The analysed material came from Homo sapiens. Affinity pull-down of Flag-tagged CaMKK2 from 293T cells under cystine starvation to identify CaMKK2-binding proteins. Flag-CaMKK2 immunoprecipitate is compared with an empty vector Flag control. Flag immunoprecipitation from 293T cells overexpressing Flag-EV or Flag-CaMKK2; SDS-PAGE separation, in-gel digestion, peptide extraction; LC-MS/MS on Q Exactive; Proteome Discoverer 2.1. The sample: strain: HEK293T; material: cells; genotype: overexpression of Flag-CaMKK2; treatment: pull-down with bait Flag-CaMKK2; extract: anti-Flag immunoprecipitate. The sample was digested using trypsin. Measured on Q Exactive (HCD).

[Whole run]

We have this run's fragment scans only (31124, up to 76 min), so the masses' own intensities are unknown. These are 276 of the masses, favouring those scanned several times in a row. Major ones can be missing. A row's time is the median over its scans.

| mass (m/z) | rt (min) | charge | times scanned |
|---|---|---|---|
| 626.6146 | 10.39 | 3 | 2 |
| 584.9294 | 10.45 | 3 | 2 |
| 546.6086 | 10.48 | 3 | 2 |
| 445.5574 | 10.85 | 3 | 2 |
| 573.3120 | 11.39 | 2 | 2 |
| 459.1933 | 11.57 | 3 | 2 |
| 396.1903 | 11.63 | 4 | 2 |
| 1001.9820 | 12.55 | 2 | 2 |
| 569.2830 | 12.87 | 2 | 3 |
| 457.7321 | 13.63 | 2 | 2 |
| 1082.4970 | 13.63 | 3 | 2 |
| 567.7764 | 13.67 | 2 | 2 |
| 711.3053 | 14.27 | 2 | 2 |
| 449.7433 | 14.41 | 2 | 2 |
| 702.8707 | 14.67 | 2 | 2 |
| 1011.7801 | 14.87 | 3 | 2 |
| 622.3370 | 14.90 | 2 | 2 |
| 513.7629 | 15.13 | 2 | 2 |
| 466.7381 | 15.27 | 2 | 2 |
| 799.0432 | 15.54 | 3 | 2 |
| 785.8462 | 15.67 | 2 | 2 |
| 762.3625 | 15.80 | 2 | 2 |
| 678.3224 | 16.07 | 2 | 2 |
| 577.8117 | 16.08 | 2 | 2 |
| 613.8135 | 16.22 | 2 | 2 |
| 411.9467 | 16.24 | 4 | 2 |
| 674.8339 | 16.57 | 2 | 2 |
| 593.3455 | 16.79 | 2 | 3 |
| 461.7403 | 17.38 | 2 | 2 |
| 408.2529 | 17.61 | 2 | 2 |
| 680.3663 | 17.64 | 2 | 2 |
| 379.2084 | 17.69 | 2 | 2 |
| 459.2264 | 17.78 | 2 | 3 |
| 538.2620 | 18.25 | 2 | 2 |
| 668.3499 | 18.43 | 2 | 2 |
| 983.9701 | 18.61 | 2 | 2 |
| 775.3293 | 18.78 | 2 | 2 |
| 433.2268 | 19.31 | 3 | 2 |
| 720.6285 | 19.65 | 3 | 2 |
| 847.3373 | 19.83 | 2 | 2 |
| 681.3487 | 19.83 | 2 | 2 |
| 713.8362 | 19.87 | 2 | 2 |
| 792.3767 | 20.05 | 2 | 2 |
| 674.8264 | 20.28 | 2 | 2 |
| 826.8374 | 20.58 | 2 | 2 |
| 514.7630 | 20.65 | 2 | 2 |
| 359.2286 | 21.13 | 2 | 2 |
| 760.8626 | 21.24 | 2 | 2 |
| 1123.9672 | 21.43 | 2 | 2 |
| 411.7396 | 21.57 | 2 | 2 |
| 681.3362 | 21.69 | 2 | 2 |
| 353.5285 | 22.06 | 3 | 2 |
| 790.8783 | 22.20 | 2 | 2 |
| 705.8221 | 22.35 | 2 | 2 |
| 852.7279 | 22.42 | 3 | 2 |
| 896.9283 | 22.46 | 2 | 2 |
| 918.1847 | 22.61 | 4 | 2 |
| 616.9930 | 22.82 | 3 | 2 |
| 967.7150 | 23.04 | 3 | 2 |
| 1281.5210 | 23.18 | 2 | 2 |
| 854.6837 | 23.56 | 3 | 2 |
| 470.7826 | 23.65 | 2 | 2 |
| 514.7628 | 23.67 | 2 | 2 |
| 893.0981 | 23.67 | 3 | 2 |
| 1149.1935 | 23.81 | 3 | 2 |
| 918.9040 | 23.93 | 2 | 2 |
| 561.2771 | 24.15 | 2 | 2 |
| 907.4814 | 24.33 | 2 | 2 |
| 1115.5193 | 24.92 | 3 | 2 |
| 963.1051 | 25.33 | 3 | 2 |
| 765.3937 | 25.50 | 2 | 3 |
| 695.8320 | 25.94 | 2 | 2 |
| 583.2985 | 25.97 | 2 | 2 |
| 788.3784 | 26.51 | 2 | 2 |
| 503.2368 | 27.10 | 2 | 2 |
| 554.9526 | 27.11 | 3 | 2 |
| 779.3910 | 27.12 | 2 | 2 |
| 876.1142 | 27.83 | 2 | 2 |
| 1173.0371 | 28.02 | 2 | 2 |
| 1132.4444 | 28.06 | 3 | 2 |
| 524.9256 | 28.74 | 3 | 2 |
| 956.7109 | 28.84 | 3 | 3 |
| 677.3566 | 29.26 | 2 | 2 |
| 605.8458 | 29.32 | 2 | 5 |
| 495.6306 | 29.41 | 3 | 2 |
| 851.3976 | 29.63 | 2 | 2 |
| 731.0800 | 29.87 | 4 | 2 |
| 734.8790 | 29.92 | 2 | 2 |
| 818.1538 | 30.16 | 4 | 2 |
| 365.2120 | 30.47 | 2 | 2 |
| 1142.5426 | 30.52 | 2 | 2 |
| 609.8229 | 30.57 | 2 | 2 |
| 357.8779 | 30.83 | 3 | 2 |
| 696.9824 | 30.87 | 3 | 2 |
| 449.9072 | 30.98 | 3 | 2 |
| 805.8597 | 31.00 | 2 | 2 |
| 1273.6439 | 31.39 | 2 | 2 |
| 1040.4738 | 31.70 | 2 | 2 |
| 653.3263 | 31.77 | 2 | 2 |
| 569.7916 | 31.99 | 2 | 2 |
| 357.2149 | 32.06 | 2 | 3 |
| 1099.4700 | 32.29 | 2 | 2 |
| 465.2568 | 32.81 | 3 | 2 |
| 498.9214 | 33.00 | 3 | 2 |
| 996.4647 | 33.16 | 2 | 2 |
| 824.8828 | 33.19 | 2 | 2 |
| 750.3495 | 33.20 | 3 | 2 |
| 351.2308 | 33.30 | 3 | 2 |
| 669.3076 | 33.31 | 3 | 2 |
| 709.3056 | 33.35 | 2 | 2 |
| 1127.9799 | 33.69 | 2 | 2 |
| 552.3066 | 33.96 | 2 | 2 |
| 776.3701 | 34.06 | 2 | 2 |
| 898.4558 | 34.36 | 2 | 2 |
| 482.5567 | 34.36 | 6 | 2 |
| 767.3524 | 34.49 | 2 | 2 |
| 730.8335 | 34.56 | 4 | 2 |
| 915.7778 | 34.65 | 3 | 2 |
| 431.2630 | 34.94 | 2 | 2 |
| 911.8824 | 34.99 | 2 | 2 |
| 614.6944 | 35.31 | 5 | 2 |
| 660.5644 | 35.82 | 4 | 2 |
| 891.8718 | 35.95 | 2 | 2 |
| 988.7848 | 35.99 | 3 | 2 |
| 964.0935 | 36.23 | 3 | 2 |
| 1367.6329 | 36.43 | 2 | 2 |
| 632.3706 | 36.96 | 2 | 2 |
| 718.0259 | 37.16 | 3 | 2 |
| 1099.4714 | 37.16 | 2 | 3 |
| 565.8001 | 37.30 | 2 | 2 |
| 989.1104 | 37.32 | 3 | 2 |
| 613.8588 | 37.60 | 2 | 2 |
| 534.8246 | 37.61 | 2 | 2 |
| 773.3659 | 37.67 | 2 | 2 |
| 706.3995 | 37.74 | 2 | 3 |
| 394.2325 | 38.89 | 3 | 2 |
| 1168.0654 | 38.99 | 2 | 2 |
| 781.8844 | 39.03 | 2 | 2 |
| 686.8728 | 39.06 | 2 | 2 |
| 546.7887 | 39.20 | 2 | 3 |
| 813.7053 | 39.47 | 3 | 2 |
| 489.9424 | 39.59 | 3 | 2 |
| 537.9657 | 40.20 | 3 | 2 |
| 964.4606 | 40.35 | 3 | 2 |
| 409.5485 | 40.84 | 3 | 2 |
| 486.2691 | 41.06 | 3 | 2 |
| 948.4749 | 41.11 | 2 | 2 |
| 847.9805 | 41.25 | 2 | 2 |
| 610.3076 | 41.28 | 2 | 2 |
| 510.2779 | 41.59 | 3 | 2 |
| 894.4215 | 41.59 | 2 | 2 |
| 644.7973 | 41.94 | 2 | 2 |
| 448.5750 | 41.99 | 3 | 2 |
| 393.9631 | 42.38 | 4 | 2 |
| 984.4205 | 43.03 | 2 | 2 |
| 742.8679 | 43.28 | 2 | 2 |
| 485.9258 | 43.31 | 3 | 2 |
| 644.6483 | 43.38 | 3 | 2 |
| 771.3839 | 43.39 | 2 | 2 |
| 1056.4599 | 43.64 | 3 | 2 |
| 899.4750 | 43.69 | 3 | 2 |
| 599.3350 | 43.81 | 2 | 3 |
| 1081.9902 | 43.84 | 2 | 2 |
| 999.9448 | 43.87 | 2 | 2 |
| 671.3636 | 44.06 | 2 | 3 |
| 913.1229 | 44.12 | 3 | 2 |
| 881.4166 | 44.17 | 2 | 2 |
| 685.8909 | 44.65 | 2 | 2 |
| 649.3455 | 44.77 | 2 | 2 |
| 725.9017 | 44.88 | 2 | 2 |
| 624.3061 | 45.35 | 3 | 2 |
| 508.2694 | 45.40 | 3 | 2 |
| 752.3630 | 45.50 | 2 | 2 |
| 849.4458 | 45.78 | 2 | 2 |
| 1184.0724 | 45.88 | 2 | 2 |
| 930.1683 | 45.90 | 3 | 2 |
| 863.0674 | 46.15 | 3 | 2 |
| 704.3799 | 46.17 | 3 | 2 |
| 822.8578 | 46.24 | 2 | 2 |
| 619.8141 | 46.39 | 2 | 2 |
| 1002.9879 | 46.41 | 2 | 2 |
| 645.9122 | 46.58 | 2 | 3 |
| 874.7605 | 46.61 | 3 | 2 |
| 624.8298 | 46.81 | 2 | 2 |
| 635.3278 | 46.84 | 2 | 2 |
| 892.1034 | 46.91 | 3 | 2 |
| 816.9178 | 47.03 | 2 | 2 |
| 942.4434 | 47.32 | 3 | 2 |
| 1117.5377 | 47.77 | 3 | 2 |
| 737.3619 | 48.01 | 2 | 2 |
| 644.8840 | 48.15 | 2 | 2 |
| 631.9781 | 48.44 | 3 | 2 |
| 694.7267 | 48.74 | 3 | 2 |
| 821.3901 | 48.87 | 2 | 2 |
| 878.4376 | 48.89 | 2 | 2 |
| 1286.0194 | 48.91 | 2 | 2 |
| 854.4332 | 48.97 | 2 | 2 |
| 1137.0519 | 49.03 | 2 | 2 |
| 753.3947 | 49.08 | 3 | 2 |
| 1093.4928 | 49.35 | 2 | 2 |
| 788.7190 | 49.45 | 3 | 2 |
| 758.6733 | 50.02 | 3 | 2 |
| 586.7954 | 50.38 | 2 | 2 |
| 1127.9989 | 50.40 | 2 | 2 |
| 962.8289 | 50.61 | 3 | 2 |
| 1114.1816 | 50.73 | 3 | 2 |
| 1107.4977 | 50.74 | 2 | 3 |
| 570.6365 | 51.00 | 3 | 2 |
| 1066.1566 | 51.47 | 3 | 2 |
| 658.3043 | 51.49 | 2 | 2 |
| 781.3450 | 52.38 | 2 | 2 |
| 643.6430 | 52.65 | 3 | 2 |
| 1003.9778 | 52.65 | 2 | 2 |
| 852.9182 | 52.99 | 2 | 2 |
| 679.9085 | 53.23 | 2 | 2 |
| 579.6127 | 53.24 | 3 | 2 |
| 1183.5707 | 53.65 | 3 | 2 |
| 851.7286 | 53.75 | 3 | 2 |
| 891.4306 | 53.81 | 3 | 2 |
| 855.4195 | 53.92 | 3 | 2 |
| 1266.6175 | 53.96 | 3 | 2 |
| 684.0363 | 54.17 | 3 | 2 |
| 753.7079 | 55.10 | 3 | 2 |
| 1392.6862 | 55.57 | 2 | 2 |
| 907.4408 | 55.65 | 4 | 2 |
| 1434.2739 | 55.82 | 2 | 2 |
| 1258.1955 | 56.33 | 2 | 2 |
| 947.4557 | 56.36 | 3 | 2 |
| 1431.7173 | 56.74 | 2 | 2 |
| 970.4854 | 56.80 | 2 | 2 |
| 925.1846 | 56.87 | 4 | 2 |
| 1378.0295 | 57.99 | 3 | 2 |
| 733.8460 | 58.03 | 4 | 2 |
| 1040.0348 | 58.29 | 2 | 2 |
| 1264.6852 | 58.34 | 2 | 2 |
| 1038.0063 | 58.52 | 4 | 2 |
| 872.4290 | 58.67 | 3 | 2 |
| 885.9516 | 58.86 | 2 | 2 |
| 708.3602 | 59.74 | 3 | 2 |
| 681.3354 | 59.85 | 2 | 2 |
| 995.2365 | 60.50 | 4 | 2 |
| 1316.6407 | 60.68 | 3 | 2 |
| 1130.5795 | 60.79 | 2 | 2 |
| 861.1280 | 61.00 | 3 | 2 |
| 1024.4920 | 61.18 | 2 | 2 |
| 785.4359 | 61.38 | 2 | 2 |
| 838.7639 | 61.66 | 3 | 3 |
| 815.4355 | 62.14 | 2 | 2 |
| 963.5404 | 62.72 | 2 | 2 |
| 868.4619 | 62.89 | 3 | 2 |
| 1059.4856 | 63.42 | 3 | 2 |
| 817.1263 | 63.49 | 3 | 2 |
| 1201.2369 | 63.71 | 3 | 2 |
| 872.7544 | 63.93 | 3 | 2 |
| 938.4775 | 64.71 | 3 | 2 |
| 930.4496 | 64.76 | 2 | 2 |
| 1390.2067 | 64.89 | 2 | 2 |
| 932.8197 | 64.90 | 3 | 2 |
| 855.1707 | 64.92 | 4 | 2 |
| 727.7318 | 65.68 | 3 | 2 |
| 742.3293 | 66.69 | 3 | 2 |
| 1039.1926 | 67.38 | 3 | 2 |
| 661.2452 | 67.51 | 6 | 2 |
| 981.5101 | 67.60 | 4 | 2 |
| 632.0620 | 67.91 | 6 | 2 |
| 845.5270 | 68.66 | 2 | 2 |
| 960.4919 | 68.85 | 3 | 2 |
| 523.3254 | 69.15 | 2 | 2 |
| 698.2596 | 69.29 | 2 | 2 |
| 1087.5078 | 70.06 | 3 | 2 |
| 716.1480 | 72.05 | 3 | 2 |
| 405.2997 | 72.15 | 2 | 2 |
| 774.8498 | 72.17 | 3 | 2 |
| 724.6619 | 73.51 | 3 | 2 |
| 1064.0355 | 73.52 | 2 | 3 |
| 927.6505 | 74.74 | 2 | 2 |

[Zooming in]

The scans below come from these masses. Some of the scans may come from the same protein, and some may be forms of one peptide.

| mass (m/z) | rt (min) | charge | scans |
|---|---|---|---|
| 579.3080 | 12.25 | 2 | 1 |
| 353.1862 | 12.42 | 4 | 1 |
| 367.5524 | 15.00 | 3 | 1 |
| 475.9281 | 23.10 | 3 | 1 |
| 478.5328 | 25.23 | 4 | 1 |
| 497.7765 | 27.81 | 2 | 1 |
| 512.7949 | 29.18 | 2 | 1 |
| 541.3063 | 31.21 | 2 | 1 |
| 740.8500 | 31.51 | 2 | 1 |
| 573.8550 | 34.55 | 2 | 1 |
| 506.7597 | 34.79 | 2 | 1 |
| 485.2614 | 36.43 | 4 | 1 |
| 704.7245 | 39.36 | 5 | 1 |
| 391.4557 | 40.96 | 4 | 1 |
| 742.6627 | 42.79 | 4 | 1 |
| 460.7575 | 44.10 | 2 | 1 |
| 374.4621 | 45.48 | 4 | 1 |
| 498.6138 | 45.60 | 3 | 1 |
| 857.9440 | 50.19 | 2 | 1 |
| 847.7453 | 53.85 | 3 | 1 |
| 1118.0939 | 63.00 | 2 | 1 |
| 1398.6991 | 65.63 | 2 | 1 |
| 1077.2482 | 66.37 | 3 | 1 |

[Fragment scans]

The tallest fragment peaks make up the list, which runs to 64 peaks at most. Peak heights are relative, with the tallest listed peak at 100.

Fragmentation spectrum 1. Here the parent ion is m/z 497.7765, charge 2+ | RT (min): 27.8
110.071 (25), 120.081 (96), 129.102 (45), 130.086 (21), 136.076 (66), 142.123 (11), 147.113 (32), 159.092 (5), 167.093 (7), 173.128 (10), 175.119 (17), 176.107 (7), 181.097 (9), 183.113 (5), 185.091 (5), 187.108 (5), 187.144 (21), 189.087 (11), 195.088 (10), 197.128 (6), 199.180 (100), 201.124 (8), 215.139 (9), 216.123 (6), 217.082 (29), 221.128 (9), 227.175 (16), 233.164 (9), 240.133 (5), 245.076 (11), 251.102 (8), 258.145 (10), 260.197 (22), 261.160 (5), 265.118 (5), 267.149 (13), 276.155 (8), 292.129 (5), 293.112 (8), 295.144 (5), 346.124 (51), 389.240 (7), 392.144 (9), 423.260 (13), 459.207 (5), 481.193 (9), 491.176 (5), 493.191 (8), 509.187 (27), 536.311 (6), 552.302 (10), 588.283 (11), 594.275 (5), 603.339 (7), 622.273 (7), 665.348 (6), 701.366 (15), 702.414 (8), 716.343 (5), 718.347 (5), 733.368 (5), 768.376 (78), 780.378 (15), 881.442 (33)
Labelled peaks: 147.11 y1 +K | 260.20 y2 +I | 423.26 y3 +Y | 552.30 y4 +E | 768.38 y6 +SE | 227.18 b2 +II | 129.10 y1-H2O | 130.09 y1-NH3 | 199.18 a2 | 346.12 int SEE | 459.21 int ISEE | 509.19 int SEEY | 136.08 imm. Y
Best hit: IISEEYIK
Confidence: 0.98
From: Archaemetzincin-2 (AMZ2, Q86W34)

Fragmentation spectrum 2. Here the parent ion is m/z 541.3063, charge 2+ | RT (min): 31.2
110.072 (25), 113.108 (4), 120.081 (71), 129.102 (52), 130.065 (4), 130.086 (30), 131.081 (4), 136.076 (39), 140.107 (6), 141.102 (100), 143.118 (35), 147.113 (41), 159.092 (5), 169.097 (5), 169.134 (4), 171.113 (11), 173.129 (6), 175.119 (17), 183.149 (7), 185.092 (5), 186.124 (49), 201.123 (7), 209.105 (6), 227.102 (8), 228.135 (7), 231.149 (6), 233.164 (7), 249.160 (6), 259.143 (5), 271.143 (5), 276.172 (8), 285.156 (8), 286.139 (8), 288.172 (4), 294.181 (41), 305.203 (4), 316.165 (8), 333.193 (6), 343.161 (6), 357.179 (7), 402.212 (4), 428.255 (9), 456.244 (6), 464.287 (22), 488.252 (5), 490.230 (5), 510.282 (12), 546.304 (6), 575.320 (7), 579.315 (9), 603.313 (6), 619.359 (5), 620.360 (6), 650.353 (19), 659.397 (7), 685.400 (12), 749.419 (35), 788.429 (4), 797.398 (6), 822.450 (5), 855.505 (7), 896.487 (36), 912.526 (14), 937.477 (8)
Labelled peaks: 147.11 y1 +K | 294.18 y2 +F | 464.29 y4 +GI | 579.32 y5 +D | 650.35 y6 +A | 749.42 y7 +V | 896.49 y8 +F | 186.12 b1 +(+57.02)-K | 333.19 b2 +F | 788.43 b7 | 129.10 y1-H2O | 130.09 y1-NH3 | 276.17 y2-H2O | 316.17 b2-NH3 | 143.12 int VA-CO | 171.11 int VA | 286.14 int VAD | 343.16 int VADG | 357.18 int ADGI | 120.08 imm. F
Best hit: (+57.02)-KFVADGIFK
Confidence: 0.70
Other possibilities: K(+57.02)FVADGIFK (confidence 0.15)
From: Small ribosomal subunit protein uS3 (RPS3, P23396)

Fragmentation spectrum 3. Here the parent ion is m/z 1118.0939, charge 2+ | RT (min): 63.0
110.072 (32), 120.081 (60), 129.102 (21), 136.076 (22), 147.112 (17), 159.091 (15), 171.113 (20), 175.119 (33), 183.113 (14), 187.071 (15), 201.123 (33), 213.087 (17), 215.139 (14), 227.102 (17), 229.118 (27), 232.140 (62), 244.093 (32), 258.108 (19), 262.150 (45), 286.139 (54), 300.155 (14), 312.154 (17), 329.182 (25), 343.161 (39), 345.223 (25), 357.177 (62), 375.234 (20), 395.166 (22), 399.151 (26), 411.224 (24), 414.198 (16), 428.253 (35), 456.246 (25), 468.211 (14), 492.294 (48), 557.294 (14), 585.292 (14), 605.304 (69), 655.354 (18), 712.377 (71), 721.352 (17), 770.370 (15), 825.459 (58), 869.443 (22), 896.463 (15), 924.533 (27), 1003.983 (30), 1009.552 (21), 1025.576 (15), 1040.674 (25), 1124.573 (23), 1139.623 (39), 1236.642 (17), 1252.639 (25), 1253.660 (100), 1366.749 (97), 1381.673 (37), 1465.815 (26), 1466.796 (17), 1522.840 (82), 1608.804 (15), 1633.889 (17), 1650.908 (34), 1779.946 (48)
Labelled peaks: 175.12 y1 +R | 232.14 y2 +G | 345.22 y3 +I | 492.29 y4 +F | 655.35 y5 +Y | 712.38 y6 +G | 825.46 y7 +L | 924.53 y8 +V | 1025.58 y9 +T | 1139.62 y10 +N | 1253.66 y11 +N | 1366.75 y12 +I | 1465.82 y13 +V | 1522.84 y14 +G | 1650.91 y15 +Q | 1779.95 y16 +E | 171.11 b2 +LG | 286.14 b3 +D | 357.18 b4 +A | 456.25 b5 +V | 585.29 b6 +E | 770.37 b8 +QG | 869.44 b9 +V | 1236.64 y11-NH3 | 1633.89 y15-NH3 | 329.18 a4 | 428.25 a5 | 557.29 a6 | 183.11 int TV-H2O | 187.07 int DA | 201.12 int TV | 229.12 int VE | 244.09 int GDA | 258.11 int EQ | 300.16 int AVE | 343.16 int GDAV | 414.20 int VEQG | 120.08 imm. F | 136.08 imm. Y
Best hit: LGDAVEQGVINNTVLGYFIGR
Confidence: 0.99
From: Glycine--tRNA ligase (GARS1, P41250)

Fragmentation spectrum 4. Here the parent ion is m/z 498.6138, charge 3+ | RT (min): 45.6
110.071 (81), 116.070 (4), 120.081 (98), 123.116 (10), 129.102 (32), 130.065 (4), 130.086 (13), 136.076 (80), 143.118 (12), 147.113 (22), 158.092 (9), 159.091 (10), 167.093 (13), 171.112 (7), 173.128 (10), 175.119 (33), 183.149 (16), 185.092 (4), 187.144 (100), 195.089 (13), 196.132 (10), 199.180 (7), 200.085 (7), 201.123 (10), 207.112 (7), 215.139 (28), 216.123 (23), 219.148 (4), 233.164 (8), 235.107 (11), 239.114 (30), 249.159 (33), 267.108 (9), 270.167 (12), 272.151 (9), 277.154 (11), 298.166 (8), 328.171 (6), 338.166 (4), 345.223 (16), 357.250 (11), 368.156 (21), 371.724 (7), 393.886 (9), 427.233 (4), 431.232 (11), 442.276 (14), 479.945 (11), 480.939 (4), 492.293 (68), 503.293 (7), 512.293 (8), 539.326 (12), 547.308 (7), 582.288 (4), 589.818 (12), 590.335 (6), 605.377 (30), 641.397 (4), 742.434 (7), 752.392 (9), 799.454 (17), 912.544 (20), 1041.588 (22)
Labelled peaks: 175.12 y1 +R | 345.22 y3 +GL | 492.29 y4 +F | 605.38 y5 +I | 742.43 y6 +H | 371.72 y6 2+ | 799.45 y7 +G | 912.54 y8 +I | 1041.59 y9 +E | 589.82 y10 2+ +H | 427.23 y11 3+ +T | 215.14 b2 +TL | 582.29 b5 +THE | 752.39 b7 +IG | 158.09 y1-NH3 | 512.29 y9-H2O 2+ | 187.14 a2 | 143.12 int IG-CO | 167.09 int GH-CO | 171.11 int IG | 195.09 int GH | 239.11 int TH | 267.11 int HE | 368.16 int THE | 110.07 imm. H | 120.08 imm. F
Best hit: TLTHEIGHIFGLR
Confidence: 0.99
From: Archaemetzincin-2 (AMZ2, Q86W34)

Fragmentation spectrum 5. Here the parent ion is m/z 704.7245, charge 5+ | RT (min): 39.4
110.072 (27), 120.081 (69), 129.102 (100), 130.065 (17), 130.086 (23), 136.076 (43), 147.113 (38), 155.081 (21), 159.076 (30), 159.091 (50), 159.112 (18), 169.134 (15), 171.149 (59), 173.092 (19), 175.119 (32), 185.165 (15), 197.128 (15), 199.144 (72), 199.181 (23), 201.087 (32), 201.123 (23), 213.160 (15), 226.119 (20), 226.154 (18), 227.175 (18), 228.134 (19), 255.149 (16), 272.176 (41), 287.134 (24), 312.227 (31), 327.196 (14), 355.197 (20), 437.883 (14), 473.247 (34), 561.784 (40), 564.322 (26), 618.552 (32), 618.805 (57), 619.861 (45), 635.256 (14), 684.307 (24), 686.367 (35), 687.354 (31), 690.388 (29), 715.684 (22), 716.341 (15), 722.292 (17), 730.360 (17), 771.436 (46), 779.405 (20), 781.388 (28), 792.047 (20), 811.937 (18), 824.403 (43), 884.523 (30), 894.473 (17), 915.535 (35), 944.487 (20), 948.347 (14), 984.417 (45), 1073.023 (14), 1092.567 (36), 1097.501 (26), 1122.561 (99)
Labelled peaks: 147.11 y1 +K | 690.39 y6 | 915.54 y8 +PK | 779.41 y14 2+ | 1073.02 y19 2+ | 715.68 y19 3+ | 792.05 y22 3+ +GAT | 824.40 y23 3+ +P | 948.35 b8 | 129.10 y1-H2O | 130.09 y1-NH3 | 272.18 a2 | 226.12 int PGA | 110.07 imm. H | 120.08 imm. F | 159.09 imm. W
Best hit: WIDDESSDTPGATPEHSHEDNGNLPKPVEAFK
Confidence: 0.90
From: Archaemetzincin-2 (AMZ2, Q86W34)

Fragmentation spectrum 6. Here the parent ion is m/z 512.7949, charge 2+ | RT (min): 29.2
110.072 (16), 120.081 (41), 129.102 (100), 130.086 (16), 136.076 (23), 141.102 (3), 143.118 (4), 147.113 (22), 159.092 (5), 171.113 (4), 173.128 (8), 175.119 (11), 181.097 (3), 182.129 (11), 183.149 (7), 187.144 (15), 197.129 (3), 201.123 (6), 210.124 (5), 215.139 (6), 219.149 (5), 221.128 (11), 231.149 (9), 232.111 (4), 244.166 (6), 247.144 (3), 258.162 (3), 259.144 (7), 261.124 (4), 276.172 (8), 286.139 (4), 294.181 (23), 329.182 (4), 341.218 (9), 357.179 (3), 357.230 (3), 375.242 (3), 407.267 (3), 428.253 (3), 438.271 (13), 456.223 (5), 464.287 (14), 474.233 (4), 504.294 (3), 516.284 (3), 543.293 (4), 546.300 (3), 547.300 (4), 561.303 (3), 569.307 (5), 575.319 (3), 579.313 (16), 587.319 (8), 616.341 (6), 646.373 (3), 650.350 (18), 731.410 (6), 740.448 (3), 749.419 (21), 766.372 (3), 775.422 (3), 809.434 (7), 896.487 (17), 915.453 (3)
Labelled peaks: 147.11 y1 +K | 294.18 y2 +F | 407.27 y3 +I | 464.29 y4 +G | 579.31 y5 +D | 650.35 y6 +A | 749.42 y7 +V | 896.49 y8 +F | 276.17 b2 +KF | 375.24 b3 +V | 561.30 b5 +AD | 731.41 b7 +GI | 129.10 y1-H2O | 130.09 y1-NH3 | 258.16 b2-H2O | 259.14 b2-NH3 | 357.23 b3-H2O | 543.29 b5-H2O | 286.14 int VAD | 357.18 int ADGI | 120.08 imm. F
Best hit: KFVADGIFK
Confidence: 0.99
From: Small ribosomal subunit protein uS3 (RPS3, P23396)

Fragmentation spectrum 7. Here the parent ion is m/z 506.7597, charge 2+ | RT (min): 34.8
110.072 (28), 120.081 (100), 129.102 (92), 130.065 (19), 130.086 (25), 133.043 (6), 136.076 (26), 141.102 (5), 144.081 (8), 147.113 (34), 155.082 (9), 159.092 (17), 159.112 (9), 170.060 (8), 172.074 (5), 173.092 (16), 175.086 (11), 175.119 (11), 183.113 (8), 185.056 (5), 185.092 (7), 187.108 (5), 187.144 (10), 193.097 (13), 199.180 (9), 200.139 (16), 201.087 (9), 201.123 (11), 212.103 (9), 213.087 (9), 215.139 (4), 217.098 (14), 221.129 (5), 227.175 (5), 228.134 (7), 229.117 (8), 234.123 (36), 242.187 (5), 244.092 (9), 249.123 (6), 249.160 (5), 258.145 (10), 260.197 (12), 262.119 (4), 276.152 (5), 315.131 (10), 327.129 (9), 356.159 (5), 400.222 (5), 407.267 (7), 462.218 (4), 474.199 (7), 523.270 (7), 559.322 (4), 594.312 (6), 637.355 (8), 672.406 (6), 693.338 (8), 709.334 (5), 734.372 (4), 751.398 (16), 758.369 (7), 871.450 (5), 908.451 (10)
Labelled peaks: 147.11 y1 +K | 260.20 y2 +L | 407.27 y3 +F | 637.36 y5 +ET | 751.40 y6 +N | 262.12 b2 +NF | 129.10 y1-H2O | 130.09 y1-NH3 | 242.19 y2-H2O | 734.37 y6-NH3 | 234.12 a2 | 120.08 imm. F
Best hit: NFNETFLK
Confidence: 0.99
From: N-alpha-acetyltransferase 15, NatA auxiliary subunit (NAA15, Q9BXJ9)

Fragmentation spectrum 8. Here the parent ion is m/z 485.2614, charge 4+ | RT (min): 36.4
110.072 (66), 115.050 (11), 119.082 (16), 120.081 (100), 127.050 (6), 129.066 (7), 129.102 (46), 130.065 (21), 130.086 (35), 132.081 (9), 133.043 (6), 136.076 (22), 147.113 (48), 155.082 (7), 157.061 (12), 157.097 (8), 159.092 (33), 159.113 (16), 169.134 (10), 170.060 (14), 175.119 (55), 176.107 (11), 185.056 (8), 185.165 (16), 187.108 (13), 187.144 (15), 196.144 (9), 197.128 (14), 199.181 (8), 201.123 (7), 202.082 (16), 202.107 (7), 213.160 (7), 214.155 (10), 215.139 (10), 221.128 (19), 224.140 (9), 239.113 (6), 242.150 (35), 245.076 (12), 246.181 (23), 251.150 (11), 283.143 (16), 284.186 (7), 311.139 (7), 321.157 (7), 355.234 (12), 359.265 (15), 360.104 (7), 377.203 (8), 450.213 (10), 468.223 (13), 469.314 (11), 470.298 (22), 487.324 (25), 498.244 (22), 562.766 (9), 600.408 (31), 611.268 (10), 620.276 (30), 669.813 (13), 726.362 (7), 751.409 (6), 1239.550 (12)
Labelled peaks: 147.11 y1 +K | 246.18 y2 +V | 359.27 y3 +I | 487.32 y4 +Q | 600.41 y5 +I | 157.10 b2 +VG | 751.41 b7 | 498.24 b9 2+ +ED | 562.77 b10 2+ +E | 1239.55 b11 +D | 620.28 b11 2+ | 669.81 b12 2+ +V | 130.09 y1-NH3 | 469.31 y4-H2O | 470.30 y4-NH3 | 611.27 b11-H2O 2+ | 129.10 a2 | 355.23 int IQI | 360.10 int DED | 110.07 imm. H
Best hit: VGKDHTLEDEDVIQIVK
Confidence: 0.99
From: Developmentally-regulated GTP-binding protein 1 (DRG1, Q9Y295)

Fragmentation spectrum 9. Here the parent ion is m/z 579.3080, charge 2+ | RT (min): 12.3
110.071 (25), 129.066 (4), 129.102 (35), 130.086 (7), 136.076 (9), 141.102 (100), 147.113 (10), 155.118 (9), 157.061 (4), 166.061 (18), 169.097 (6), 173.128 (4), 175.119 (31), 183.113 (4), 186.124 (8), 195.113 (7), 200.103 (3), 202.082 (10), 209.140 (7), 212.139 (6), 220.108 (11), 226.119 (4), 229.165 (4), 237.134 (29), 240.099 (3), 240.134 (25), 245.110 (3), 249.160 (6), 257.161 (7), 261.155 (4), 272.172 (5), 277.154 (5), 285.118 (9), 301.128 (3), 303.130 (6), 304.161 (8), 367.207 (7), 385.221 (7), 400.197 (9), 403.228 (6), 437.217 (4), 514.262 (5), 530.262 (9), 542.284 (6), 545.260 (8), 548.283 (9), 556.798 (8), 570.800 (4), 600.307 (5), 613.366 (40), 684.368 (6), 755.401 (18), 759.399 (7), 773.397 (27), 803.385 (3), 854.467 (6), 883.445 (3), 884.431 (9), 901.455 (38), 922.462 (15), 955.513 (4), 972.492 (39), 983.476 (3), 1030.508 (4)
Labelled peaks: 175.12 y1 +R | 304.16 y2 +E | 773.40 y6 | 901.46 y7 +Q | 257.16 b2 +QK | 385.22 b3 +Q | 983.48 b8 | 883.45 y7-H2O | 884.43 y7-NH3 | 240.13 b2-NH3 | 367.21 b3-H2O | 229.17 a2 | 570.80 precursor-NH3 2+
Best hit: QKQRPSEER
Confidence: 0.75
Other possibilities: QKQPRSEER (confidence 0.10)
From: Histone acetyltransferase KAT6A (KAT6A, Q92794) (or a close relative), if the peptide is right

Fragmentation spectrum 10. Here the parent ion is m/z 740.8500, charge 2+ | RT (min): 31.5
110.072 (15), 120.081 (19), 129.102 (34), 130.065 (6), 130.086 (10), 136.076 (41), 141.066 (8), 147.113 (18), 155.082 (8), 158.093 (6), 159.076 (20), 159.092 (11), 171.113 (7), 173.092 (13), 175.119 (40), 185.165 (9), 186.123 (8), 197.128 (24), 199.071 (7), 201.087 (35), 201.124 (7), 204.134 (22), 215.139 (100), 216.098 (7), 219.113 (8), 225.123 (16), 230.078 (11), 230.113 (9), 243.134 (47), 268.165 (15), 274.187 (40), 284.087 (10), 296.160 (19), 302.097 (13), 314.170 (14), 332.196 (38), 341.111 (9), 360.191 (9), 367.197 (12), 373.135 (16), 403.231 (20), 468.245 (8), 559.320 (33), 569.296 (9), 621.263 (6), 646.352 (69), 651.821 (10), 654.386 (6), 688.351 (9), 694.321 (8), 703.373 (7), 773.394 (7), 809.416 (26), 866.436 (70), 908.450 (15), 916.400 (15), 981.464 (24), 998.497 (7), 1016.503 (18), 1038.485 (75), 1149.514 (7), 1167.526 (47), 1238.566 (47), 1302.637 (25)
Labelled peaks: 175.12 y1 +R | 274.19 y2 +V | 403.23 y3 +E | 559.32 y5 +GV | 646.35 y6 +S | 809.42 y7 +Y | 866.44 y8 +G | 1038.49 y9 +D(+57.02) | 1167.53 y10 +E | 1238.57 y11 +A | 243.13 b2 +EL | 314.17 b3 +A | 158.09 y1-NH3 | 1149.51 y10-H2O | 225.12 b2-H2O | 296.16 b3-H2O | 215.14 a2 | 173.09 int AE-CO | 201.09 int AE | 230.08 int D(+57.02)G | 284.09 int ED(+57.02)-H2O | 302.10 int ED(+57.02) | 373.14 int AED(+57.02) | 136.08 imm. Y
Best hit: ELAED(+57.02)GYSGVEVR
Confidence: 0.60
Other possibilities: ELAE(+57.02)DGYSGVEVR (confidence 0.15)
From: Small ribosomal subunit protein uS3 (RPS3, P23396), if the peptide is right

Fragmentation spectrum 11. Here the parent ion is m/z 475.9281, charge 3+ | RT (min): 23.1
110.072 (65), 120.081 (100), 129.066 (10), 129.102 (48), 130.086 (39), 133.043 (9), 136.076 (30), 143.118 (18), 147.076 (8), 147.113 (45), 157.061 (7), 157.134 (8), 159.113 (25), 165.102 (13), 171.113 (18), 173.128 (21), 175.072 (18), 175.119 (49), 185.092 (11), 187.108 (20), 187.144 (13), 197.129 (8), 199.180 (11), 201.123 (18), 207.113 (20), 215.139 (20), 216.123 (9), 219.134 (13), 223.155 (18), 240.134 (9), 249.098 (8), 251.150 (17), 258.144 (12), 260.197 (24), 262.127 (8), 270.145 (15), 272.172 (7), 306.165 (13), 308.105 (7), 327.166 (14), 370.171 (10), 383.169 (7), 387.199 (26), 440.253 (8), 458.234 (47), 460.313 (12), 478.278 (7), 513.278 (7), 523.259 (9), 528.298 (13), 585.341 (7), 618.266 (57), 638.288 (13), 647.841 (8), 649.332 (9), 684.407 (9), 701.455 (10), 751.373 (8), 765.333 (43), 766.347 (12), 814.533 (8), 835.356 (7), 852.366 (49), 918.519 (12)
Labelled peaks: 147.11 y1 +K | 260.20 y2 +I | 187.14 y3 2+ +I | 460.31 y4 +S | 918.52 y10 | 528.30 y11 2+ +H | 766.35 b8 | 129.10 y1-H2O | 130.09 y1-NH3 | 647.84 y13-H2O 2+ | 215.14 a2 | 240.13 int GSL-H2O | 258.14 int GSL | 110.07 imm. H
Best hit: LEQHGGSGSLSIIK
Confidence: 0.99
From: PACRG-like protein (PACRGL, Q8N7B6)

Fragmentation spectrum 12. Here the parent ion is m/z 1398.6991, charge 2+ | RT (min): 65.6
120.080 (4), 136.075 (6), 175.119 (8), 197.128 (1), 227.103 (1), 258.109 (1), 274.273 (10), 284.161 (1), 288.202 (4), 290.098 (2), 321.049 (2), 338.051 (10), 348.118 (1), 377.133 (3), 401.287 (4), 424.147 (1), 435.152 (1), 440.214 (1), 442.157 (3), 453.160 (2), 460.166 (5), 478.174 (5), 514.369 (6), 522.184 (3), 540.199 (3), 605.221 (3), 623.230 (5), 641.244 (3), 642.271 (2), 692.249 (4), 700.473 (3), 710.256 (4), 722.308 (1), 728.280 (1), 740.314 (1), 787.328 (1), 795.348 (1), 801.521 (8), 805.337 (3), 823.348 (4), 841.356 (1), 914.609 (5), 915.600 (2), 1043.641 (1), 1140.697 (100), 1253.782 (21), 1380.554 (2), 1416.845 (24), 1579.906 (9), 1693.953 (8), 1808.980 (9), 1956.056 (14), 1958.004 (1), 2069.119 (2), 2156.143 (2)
Labelled peaks: 175.12 y1 +R | 288.20 y2 +L | 401.29 y3 +L | 514.37 y4 +L | 700.47 y6 +SV | 801.52 y7 +T | 914.61 y8 +I | 1043.64 y9 +E | 1140.70 y10 +P | 1253.78 y11 +I | 1416.85 y12 +Y | 1579.91 y13 +Y | 1693.95 y14 +N | 1808.98 y15 +D | 1956.06 y16 +F | 2069.12 y17 +I | 2156.14 y18 +S | 478.17 b5 | 641.24 b6 +Y | 728.28 b7 +S | 841.36 b8 +I | 1380.55 b12 | 258.11 b3-H2O | 460.17 b5-H2O | 623.23 b6-H2O | 710.26 b7-H2O | 823.35 b8-H2O | 227.10 int PE | 290.10 int SSD | 377.13 int SSSD | 440.21 int YYI | 453.16 int SSDY | 120.08 imm. F | 136.08 imm. Y
Best hit: TSSSDYSIFDNYYIPEITSVLLLR
Confidence: 0.99
From: Archaemetzincin-2 (AMZ2, Q86W34)

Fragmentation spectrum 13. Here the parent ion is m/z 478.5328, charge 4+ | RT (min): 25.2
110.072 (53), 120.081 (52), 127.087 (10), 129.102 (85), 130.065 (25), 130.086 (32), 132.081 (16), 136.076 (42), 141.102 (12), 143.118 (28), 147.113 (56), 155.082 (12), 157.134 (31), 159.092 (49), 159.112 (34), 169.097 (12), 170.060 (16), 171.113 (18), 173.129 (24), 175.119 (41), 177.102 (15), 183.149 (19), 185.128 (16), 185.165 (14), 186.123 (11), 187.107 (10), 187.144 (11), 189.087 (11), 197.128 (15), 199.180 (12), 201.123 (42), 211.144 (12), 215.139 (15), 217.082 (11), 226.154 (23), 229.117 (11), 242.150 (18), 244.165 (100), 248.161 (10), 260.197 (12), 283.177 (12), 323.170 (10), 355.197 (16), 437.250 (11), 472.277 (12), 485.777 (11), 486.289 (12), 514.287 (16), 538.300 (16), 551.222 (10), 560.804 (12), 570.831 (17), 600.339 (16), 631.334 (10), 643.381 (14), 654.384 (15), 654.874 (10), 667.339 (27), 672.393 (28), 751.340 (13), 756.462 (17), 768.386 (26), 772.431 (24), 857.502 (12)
Labelled peaks: 147.11 y1 +K | 244.17 y2 +P | 187.11 y3 2+ +E | 472.28 y4 +V | 672.39 y6 +SI | 560.80 y10 2+ | 171.11 b1 +(+57.02)-I | 570.83 b10 2+ | 129.10 y1-H2O | 130.09 y1-NH3 | 226.15 y2-H2O | 355.20 y3-H2O | 654.38 y6-H2O | 654.87 b12-H2O 2+ | 143.12 a1 | 283.18 int GPK | 437.25 int HVSI | 110.07 imm. H
Best hit: (+57.02)-IGPKKPLPDHVSIVEPK
Confidence: 0.45
Other possibilities: IGPKK(+57.02)PLPDHVSIVEPK (confidence 0.10); IGPK(+57.02)KPLPDHVSIVEPK (confidence 0.10)
From: Small ribosomal subunit protein uS3 (RPS3, P23396), if the peptide is right

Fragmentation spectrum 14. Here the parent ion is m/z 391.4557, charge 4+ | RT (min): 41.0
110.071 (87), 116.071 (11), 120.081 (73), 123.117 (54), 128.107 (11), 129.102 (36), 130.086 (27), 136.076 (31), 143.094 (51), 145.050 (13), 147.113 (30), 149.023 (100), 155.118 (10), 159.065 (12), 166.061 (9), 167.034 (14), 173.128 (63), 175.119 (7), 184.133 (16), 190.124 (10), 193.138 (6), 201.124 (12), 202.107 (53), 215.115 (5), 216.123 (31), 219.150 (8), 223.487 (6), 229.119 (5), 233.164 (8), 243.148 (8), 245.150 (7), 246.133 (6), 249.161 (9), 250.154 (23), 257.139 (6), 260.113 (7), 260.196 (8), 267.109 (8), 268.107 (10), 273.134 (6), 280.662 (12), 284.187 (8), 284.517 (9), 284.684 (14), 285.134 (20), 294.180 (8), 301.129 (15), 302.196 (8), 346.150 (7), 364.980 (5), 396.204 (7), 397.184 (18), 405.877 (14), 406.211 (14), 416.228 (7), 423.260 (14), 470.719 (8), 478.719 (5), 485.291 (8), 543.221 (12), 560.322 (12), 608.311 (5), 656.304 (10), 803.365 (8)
Labelled peaks: 147.11 y1 +K | 260.20 y2 +L | 423.26 y3 +Y | 560.32 y4 +H | 280.66 y4 2+ | 608.31 y9 2+ | 405.88 y9 3+ | 201.12 b2 +TV | 129.10 y1-H2O | 130.09 y1-NH3 | 173.13 a2 | 543.22 int FHEE | 110.07 imm. H | 120.08 imm. F | 136.08 imm. Y | 406.21 y9 3+ 13C
Best hit: TVFHEEFIHYLK
Confidence: 0.99
From: Condensin complex subunit 3 (NCAPG, Q9BPX3)

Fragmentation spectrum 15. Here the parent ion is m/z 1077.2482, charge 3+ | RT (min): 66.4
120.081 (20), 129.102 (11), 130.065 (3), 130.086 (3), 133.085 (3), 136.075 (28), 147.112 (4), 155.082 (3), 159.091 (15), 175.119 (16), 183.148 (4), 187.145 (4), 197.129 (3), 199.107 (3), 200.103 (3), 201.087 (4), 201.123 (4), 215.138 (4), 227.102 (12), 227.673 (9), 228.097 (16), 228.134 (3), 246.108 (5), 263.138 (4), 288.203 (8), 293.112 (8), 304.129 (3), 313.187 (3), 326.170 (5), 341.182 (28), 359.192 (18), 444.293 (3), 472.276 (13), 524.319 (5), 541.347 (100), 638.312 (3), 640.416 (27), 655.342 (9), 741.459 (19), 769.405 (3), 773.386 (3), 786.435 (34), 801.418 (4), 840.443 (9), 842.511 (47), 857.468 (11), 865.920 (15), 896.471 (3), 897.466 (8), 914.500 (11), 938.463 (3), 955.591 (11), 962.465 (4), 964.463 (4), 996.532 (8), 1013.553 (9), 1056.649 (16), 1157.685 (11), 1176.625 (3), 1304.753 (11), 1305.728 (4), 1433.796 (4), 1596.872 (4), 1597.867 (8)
Labelled peaks: 175.12 y1 +R | 288.20 y2 +I | 444.29 y4 +GV | 541.35 y5 +P | 640.42 y6 +V | 741.46 y7 +T | 842.51 y8 +T | 955.59 y9 +L | 1056.65 y10 +T | 1157.69 y11 +T | 1304.75 y12 +F | 1433.80 y13 +E | 1596.87 y14 +Y | 246.11 b2 +(+57.02)-ST | 359.19 b3 +L | 472.28 b4 +L | 786.44 b7 +SNL | 857.47 b8 +A | 914.50 b9 +G | 1013.55 b10 +V | 1176.63 b11 +Y | 524.32 y5-NH3 | 228.10 b2-H2O | 341.18 b3-H2O | 655.34 b6-H2O | 769.41 b7-NH3 | 840.44 b8-NH3 | 896.47 b9-H2O | 897.47 b9-NH3 | 996.53 b10-NH3 | 155.08 int PG | 187.15 int TL-CO | 197.13 int VP | 201.12 int LS | 215.14 int TL | 228.13 int NL | 263.14 int VY | 293.11 int YE | 120.08 imm. F | 136.08 imm. Y
Best hit: (+57.02)-STLLSNLAGVYSEVAAYEFTTLTTVPGVIR
Confidence: 0.35
From: Developmentally-regulated GTP-binding protein 1 (DRG1, Q9Y295), if the peptide is right

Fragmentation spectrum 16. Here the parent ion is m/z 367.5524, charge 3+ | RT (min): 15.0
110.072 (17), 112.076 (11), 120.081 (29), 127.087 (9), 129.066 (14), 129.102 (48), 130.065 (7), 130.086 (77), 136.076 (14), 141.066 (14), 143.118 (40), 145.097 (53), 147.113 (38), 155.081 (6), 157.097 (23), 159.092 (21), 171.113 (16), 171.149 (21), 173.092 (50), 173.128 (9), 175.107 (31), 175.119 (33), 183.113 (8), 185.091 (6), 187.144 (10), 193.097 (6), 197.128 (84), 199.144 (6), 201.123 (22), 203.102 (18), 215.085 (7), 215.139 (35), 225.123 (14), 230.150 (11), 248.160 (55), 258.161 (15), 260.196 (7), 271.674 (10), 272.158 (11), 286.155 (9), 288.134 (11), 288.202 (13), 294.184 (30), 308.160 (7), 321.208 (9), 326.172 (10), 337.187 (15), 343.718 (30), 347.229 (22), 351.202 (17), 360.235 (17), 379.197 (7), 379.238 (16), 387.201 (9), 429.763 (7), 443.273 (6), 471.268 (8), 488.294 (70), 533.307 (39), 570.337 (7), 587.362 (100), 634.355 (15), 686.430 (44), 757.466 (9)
Labelled peaks: 175.12 y1 +R | 360.24 y2 +K(+57.02) | 488.29 y3 +Q | 587.36 y4 +V | 294.18 y4 2+ | 686.43 y5 +V | 343.72 y5 2+ | 757.47 y6 +A | 379.24 y6 2+ | 429.76 y7 2+ +T | 471.27 y3-NH3 | 570.34 y4-NH3 | 225.12 b2-H2O | 326.17 b3-H2O | 215.14 a2 | 272.16 int TAV
Best hit: ELTAVVQK(+57.02)R
Confidence: 0.90
From: Small ribosomal subunit protein uS3 (RPS3, P23396)

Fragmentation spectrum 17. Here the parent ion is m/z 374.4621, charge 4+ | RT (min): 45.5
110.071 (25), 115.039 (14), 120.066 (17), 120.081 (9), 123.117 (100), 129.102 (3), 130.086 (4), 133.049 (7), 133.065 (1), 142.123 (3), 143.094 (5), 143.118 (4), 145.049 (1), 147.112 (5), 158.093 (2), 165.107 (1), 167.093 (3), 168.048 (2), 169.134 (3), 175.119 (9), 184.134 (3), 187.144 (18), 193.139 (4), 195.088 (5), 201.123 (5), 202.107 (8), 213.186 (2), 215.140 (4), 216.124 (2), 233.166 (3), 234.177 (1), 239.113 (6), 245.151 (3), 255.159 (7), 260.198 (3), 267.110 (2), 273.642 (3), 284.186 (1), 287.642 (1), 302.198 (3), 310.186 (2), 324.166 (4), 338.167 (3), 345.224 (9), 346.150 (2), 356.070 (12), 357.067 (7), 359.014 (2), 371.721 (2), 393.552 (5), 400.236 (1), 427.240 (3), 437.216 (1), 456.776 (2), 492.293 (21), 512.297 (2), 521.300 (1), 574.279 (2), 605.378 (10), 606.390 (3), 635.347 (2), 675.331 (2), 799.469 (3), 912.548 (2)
Labelled peaks: 175.12 y1 +R | 345.22 y3 +GL | 492.29 y4 +F | 605.38 y5 +I | 371.72 y6 2+ +H | 799.47 y7 +G | 400.24 y7 2+ | 912.55 y8 +I | 456.78 y8 2+ | 521.30 y9 2+ +E | 393.55 y10 3+ +H | 427.24 y11 3+ +T | 215.14 b2 +TL | 158.09 y1-NH3 | 512.30 y9-H2O 2+ | 187.14 a2 | 437.22 int HEIG | 110.07 imm. H | 120.08 imm. F
Best hit: TLTHEIGHIFGLR isolated at M+1
Confidence: 0.99
From: Archaemetzincin-2 (AMZ2, Q86W34)

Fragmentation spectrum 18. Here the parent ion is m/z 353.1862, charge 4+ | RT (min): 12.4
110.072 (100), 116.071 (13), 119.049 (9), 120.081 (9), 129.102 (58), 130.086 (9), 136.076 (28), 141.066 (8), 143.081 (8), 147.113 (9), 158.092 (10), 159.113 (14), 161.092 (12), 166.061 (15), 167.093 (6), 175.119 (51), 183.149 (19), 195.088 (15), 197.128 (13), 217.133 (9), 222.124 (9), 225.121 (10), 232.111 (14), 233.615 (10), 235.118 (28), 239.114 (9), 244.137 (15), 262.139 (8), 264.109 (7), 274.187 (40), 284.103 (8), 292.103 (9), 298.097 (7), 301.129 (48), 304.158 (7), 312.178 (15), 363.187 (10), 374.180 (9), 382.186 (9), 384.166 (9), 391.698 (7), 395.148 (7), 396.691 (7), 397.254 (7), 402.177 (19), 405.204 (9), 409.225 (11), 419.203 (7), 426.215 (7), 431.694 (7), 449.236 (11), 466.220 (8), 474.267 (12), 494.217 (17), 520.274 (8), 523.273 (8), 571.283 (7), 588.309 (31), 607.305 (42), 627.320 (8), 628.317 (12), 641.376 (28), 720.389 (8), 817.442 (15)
Labelled peaks: 175.12 y1 +R | 312.18 y2 +H | 449.24 y3 +H | 225.12 y3 2+ | 520.27 y4 +A | 607.31 y5 +S | 304.16 y5 2+ | 720.39 y6 +I | 817.44 y7 +P | 409.23 y7 2+ | 405.20 y10 3+ +HC(+57.02)V | 197.13 b2 +VP | 494.22 b4 +HC(+57.02) | 158.09 y1-NH3 | 466.22 a4 | 395.15 int PHC(+57.02) | 110.07 imm. H
Best hit: VPHC(+57.02)VPISAHHR
Confidence: 0.99
From: Developmentally-regulated GTP-binding protein 1 (DRG1, Q9Y295)

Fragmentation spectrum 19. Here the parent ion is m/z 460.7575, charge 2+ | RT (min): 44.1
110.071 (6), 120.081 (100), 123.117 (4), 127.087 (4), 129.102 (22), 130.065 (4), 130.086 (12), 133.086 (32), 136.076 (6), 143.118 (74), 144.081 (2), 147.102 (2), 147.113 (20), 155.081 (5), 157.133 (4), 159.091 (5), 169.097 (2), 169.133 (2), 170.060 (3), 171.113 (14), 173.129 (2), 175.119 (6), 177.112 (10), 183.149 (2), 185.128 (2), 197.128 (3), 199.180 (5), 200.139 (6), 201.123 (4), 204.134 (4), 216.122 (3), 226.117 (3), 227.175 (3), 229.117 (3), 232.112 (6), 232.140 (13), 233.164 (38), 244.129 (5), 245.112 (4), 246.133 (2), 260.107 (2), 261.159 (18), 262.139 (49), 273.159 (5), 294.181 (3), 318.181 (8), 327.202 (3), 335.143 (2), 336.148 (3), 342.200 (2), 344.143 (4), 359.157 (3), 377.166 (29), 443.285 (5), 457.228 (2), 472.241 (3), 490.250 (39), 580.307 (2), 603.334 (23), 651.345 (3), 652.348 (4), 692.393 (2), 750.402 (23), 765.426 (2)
Labelled peaks: 147.11 y1 +K | 262.14 y2 +D | 377.17 y3 +D | 490.25 y4 +I | 603.33 y5 +I | 750.40 y6 +F | 171.11 b2 +GL | 318.18 b3 +F | 129.10 y1-H2O | 130.09 y1-NH3 | 244.13 y2-H2O | 245.11 y2-NH3 | 359.16 y3-H2O | 472.24 y4-H2O | 143.12 a2 | 199.18 int II-CO | 201.12 int ID-CO | 227.18 int II | 229.12 int ID | 233.16 int LF-CO | 261.16 int LF | 342.20 int IID | 344.14 int IDD | 457.23 int IIDD | 120.08 imm. F
Best hit: GLFIIDDK
Confidence: 0.99
From: Peroxiredoxin-1 (PRDX1, Q06830) (or a close relative)

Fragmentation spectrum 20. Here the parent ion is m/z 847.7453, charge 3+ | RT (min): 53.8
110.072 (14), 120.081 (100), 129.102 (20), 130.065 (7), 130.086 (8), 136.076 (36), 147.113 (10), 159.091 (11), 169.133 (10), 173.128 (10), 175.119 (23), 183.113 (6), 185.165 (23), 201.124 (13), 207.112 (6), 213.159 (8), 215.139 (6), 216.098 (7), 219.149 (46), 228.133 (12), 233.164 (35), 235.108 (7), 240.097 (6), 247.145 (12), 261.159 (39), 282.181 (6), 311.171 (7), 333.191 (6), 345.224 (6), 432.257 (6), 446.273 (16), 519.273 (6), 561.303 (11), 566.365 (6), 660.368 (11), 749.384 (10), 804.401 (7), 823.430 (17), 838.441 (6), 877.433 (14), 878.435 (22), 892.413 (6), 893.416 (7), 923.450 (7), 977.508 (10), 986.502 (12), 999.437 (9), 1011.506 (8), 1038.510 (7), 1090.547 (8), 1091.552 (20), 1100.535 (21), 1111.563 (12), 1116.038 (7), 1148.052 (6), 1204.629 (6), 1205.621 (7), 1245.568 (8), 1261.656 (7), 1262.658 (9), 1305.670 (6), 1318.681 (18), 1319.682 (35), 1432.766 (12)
Labelled peaks: 175.12 y1 +R | 345.22 y3 +AV | 446.27 y4 +T | 561.30 y5 +D | 660.37 y6 +V | 823.43 y7 +Y | 986.50 y8 +Y | 1100.54 y9 +N | 1090.55 y19 2+ | 1148.05 y20 2+ +D | 247.15 b2 +FV | 1245.57 b11 | 923.45 y16-NH3 2+ | 1116.04 y20-CH4SO 2+ | 219.15 a2 | 311.17 int PVN | 110.07 imm. H | 120.08 imm. F | 136.08 imm. Y
Best hit: FVDGLM(+15.99)IH(+57.02)SGDPVNYYVDTAVR
Confidence: 0.40
Other possibilities: FVDGLM(+15.99)IHSGD(+57.02)PVNYYVDTAVR (confidence 0.20); FVD(+57.02)GLM(+15.99)IHSGDPVNYYVDTAVR (confidence 0.10)
From: Small ribosomal subunit protein uS3 (RPS3, P23396), if the peptide is right

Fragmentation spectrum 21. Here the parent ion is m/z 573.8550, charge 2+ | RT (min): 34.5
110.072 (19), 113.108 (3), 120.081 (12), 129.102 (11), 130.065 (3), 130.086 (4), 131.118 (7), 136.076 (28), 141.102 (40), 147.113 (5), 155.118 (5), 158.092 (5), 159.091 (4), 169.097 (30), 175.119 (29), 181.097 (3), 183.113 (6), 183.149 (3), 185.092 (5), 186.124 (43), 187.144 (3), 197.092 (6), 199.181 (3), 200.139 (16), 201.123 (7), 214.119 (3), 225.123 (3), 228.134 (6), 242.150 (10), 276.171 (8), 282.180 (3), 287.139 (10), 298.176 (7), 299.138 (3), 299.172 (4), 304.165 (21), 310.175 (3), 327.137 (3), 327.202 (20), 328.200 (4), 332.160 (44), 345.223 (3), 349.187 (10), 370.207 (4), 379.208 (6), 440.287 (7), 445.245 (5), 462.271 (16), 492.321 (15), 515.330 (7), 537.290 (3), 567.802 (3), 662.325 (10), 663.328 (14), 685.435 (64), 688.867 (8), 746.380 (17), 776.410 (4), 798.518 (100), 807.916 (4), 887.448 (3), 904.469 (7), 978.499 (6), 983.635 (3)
Labelled peaks: 175.12 y1 +R | 345.22 y3 +AV | 515.33 y5 +GL | 685.44 y7 +LG | 798.52 y8 +L | 983.64 y9 +K(+57.02) | 492.32 y9 2+ | 349.19 b2 +YK(+57.02) | 462.27 b3 +L | 158.09 y1-NH3 | 328.20 y3-NH3 | 332.16 b2-NH3 | 445.25 b3-NH3 | 228.13 int LGG | 242.15 int GLA | 299.17 int GGLA | 136.08 imm. Y
Best hit: YK(+57.02)LLGGLAVR
Confidence: 0.90
From: Small ribosomal subunit protein uS3 (RPS3, P23396)

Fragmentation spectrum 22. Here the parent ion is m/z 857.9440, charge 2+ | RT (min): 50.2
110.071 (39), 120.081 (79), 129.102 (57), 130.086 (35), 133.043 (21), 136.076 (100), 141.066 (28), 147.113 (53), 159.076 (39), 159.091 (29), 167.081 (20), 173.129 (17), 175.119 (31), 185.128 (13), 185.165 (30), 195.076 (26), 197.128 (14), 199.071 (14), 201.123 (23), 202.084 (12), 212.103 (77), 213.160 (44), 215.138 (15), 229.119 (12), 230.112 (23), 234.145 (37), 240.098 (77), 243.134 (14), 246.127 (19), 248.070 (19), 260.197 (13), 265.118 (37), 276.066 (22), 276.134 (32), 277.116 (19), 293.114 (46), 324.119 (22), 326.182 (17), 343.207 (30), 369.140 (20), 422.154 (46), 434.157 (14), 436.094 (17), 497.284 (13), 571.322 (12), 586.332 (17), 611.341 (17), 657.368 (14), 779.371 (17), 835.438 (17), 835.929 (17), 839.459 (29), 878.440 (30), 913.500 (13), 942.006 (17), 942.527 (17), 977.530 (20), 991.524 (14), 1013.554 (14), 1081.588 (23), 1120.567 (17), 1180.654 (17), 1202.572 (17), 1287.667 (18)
Labelled peaks: no ion series assigned
Best hit: no confident match

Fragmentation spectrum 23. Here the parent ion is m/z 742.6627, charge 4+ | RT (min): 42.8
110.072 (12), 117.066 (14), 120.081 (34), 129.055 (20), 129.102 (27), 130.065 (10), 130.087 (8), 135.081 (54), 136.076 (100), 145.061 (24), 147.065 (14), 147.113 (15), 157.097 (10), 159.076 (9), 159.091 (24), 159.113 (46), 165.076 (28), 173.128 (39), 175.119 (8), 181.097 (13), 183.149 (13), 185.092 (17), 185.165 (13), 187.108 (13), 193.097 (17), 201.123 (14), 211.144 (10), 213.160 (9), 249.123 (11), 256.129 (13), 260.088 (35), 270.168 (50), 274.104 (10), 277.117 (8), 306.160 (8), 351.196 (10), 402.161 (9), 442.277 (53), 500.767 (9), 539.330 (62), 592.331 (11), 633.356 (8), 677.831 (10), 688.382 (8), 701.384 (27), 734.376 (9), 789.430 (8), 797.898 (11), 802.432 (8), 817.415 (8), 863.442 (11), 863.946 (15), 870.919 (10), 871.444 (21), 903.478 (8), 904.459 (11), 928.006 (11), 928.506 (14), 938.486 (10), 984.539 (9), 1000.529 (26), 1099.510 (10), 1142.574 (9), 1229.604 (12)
Labelled peaks: 147.11 y1 +K | 701.38 y6 | 351.20 y6 2+ | 802.43 y7 +T | 903.48 y8 +T | 1000.53 y9 +P | 500.77 y9 2+ | 688.38 b6 | 928.01 b16 2+ | 984.54 b17 2+ +L | 129.10 y1-H2O | 130.09 y1-NH3 | 110.07 imm. H | 928.51 b16 2+ 13C
Best hit: KPLPDHVSIVEPKD(+57.02)EILPTTPISEQK
Confidence: 0.10
Other possibilities: KPLPDHVSIVEPK(+57.02)DEILPTTPISEQK (confidence 0.10); KPLPDHVSIVEPKDE(+57.02)ILPTTPISEQK (confidence 0.05); KPLPDHVSIVE(+57.02)PKDEILPTTPISEQK (confidence 0.05)
From: Small ribosomal subunit protein uS3 (RPS3, P23396), if the peptide is right

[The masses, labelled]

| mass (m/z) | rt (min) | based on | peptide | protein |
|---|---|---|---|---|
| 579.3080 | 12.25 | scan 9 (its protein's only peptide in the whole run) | QKQRPSEER (uncertain) | KAT6A (or a close relative), if the peptide is right (rests on one peptide) |
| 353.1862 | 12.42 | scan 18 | VPHC(+57.02)VPISAHHR | DRG1 |
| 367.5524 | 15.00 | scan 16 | ELTAVVQK(+57.02)R | RPS3 |
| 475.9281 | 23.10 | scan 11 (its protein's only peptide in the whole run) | LEQHGGSGSLSIIK | PACRGL (rests on one peptide) |
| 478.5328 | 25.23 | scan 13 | (+57.02)-IGPKKPLPDHVSIVEPK (only a guess) | RPS3, if the peptide is right |
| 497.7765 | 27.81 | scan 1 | IISEEYIK | AMZ2 |
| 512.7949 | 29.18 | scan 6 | KFVADGIFK | RPS3 |
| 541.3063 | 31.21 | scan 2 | (+57.02)-KFVADGIFK (site uncertain) | RPS3 |
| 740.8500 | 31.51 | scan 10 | ELAED(+57.02)GYSGVEVR (uncertain) | RPS3, if the peptide is right |
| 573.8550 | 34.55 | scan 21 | YK(+57.02)LLGGLAVR | RPS3 |
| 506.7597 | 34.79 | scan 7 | NFNETFLK | NAA15 |
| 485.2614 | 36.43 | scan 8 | VGKDHTLEDEDVIQIVK | DRG1 |
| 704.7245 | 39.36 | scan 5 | WIDDESSDTPGATPEHSHEDNGNLPKPVEAFK | AMZ2 |
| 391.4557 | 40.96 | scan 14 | TVFHEEFIHYLK | NCAPG |
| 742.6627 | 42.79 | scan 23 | KPLPDHVSIVEPKD(+57.02)EILPTTPISEQK (only a guess) | RPS3, if the peptide is right |
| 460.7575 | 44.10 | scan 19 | GLFIIDDK | PRDX1 (or a close relative) |
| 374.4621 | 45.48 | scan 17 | TLTHEIGHIFGLR isolated at M+1 | AMZ2 |
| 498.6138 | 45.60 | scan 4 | TLTHEIGHIFGLR | AMZ2 |
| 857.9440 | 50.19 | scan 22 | unlabelled | - |
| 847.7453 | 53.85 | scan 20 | FVDGLM(+15.99)IH(+57.02)SGDPVNYYVDTAVR (only a guess) | RPS3, if the peptide is right |
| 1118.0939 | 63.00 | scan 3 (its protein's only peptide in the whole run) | LGDAVEQGVINNTVLGYFIGR | GARS1 (rests on one peptide) |
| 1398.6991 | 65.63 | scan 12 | TSSSDYSIFDNYYIPEITSVLLLR | AMZ2 |
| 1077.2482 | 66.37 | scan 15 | (+57.02)-STLLSNLAGVYSEVAAYEFTTLTTVPGVIR (only a guess) | DRG1, if the peptide is right |

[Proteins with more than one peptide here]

- Scans 1, 4, 5, 12 and 17: 4 peptides of Archaemetzincin-2 (AMZ2, Q86W34). These scans cover residues 102-109, 224-247, 251-263 and 314-345 of its 360 residues.
- Scans 2, 6, 16 and 21: 3 peptides of Small ribosomal subunit protein uS3 (RPS3, P23396). These scans cover residues 10-18, 68-76 and 107-116 of its 243 residues. Scans 10, 13, 20 and 23 may belong here too.
- Scans 8 and 18: 2 peptides of Developmentally-regulated GTP-binding protein 1 (DRG1, Q9Y295). These scans cover residues 264-275 and 350-366 of its 367 residues. Scan 15 may belong here too.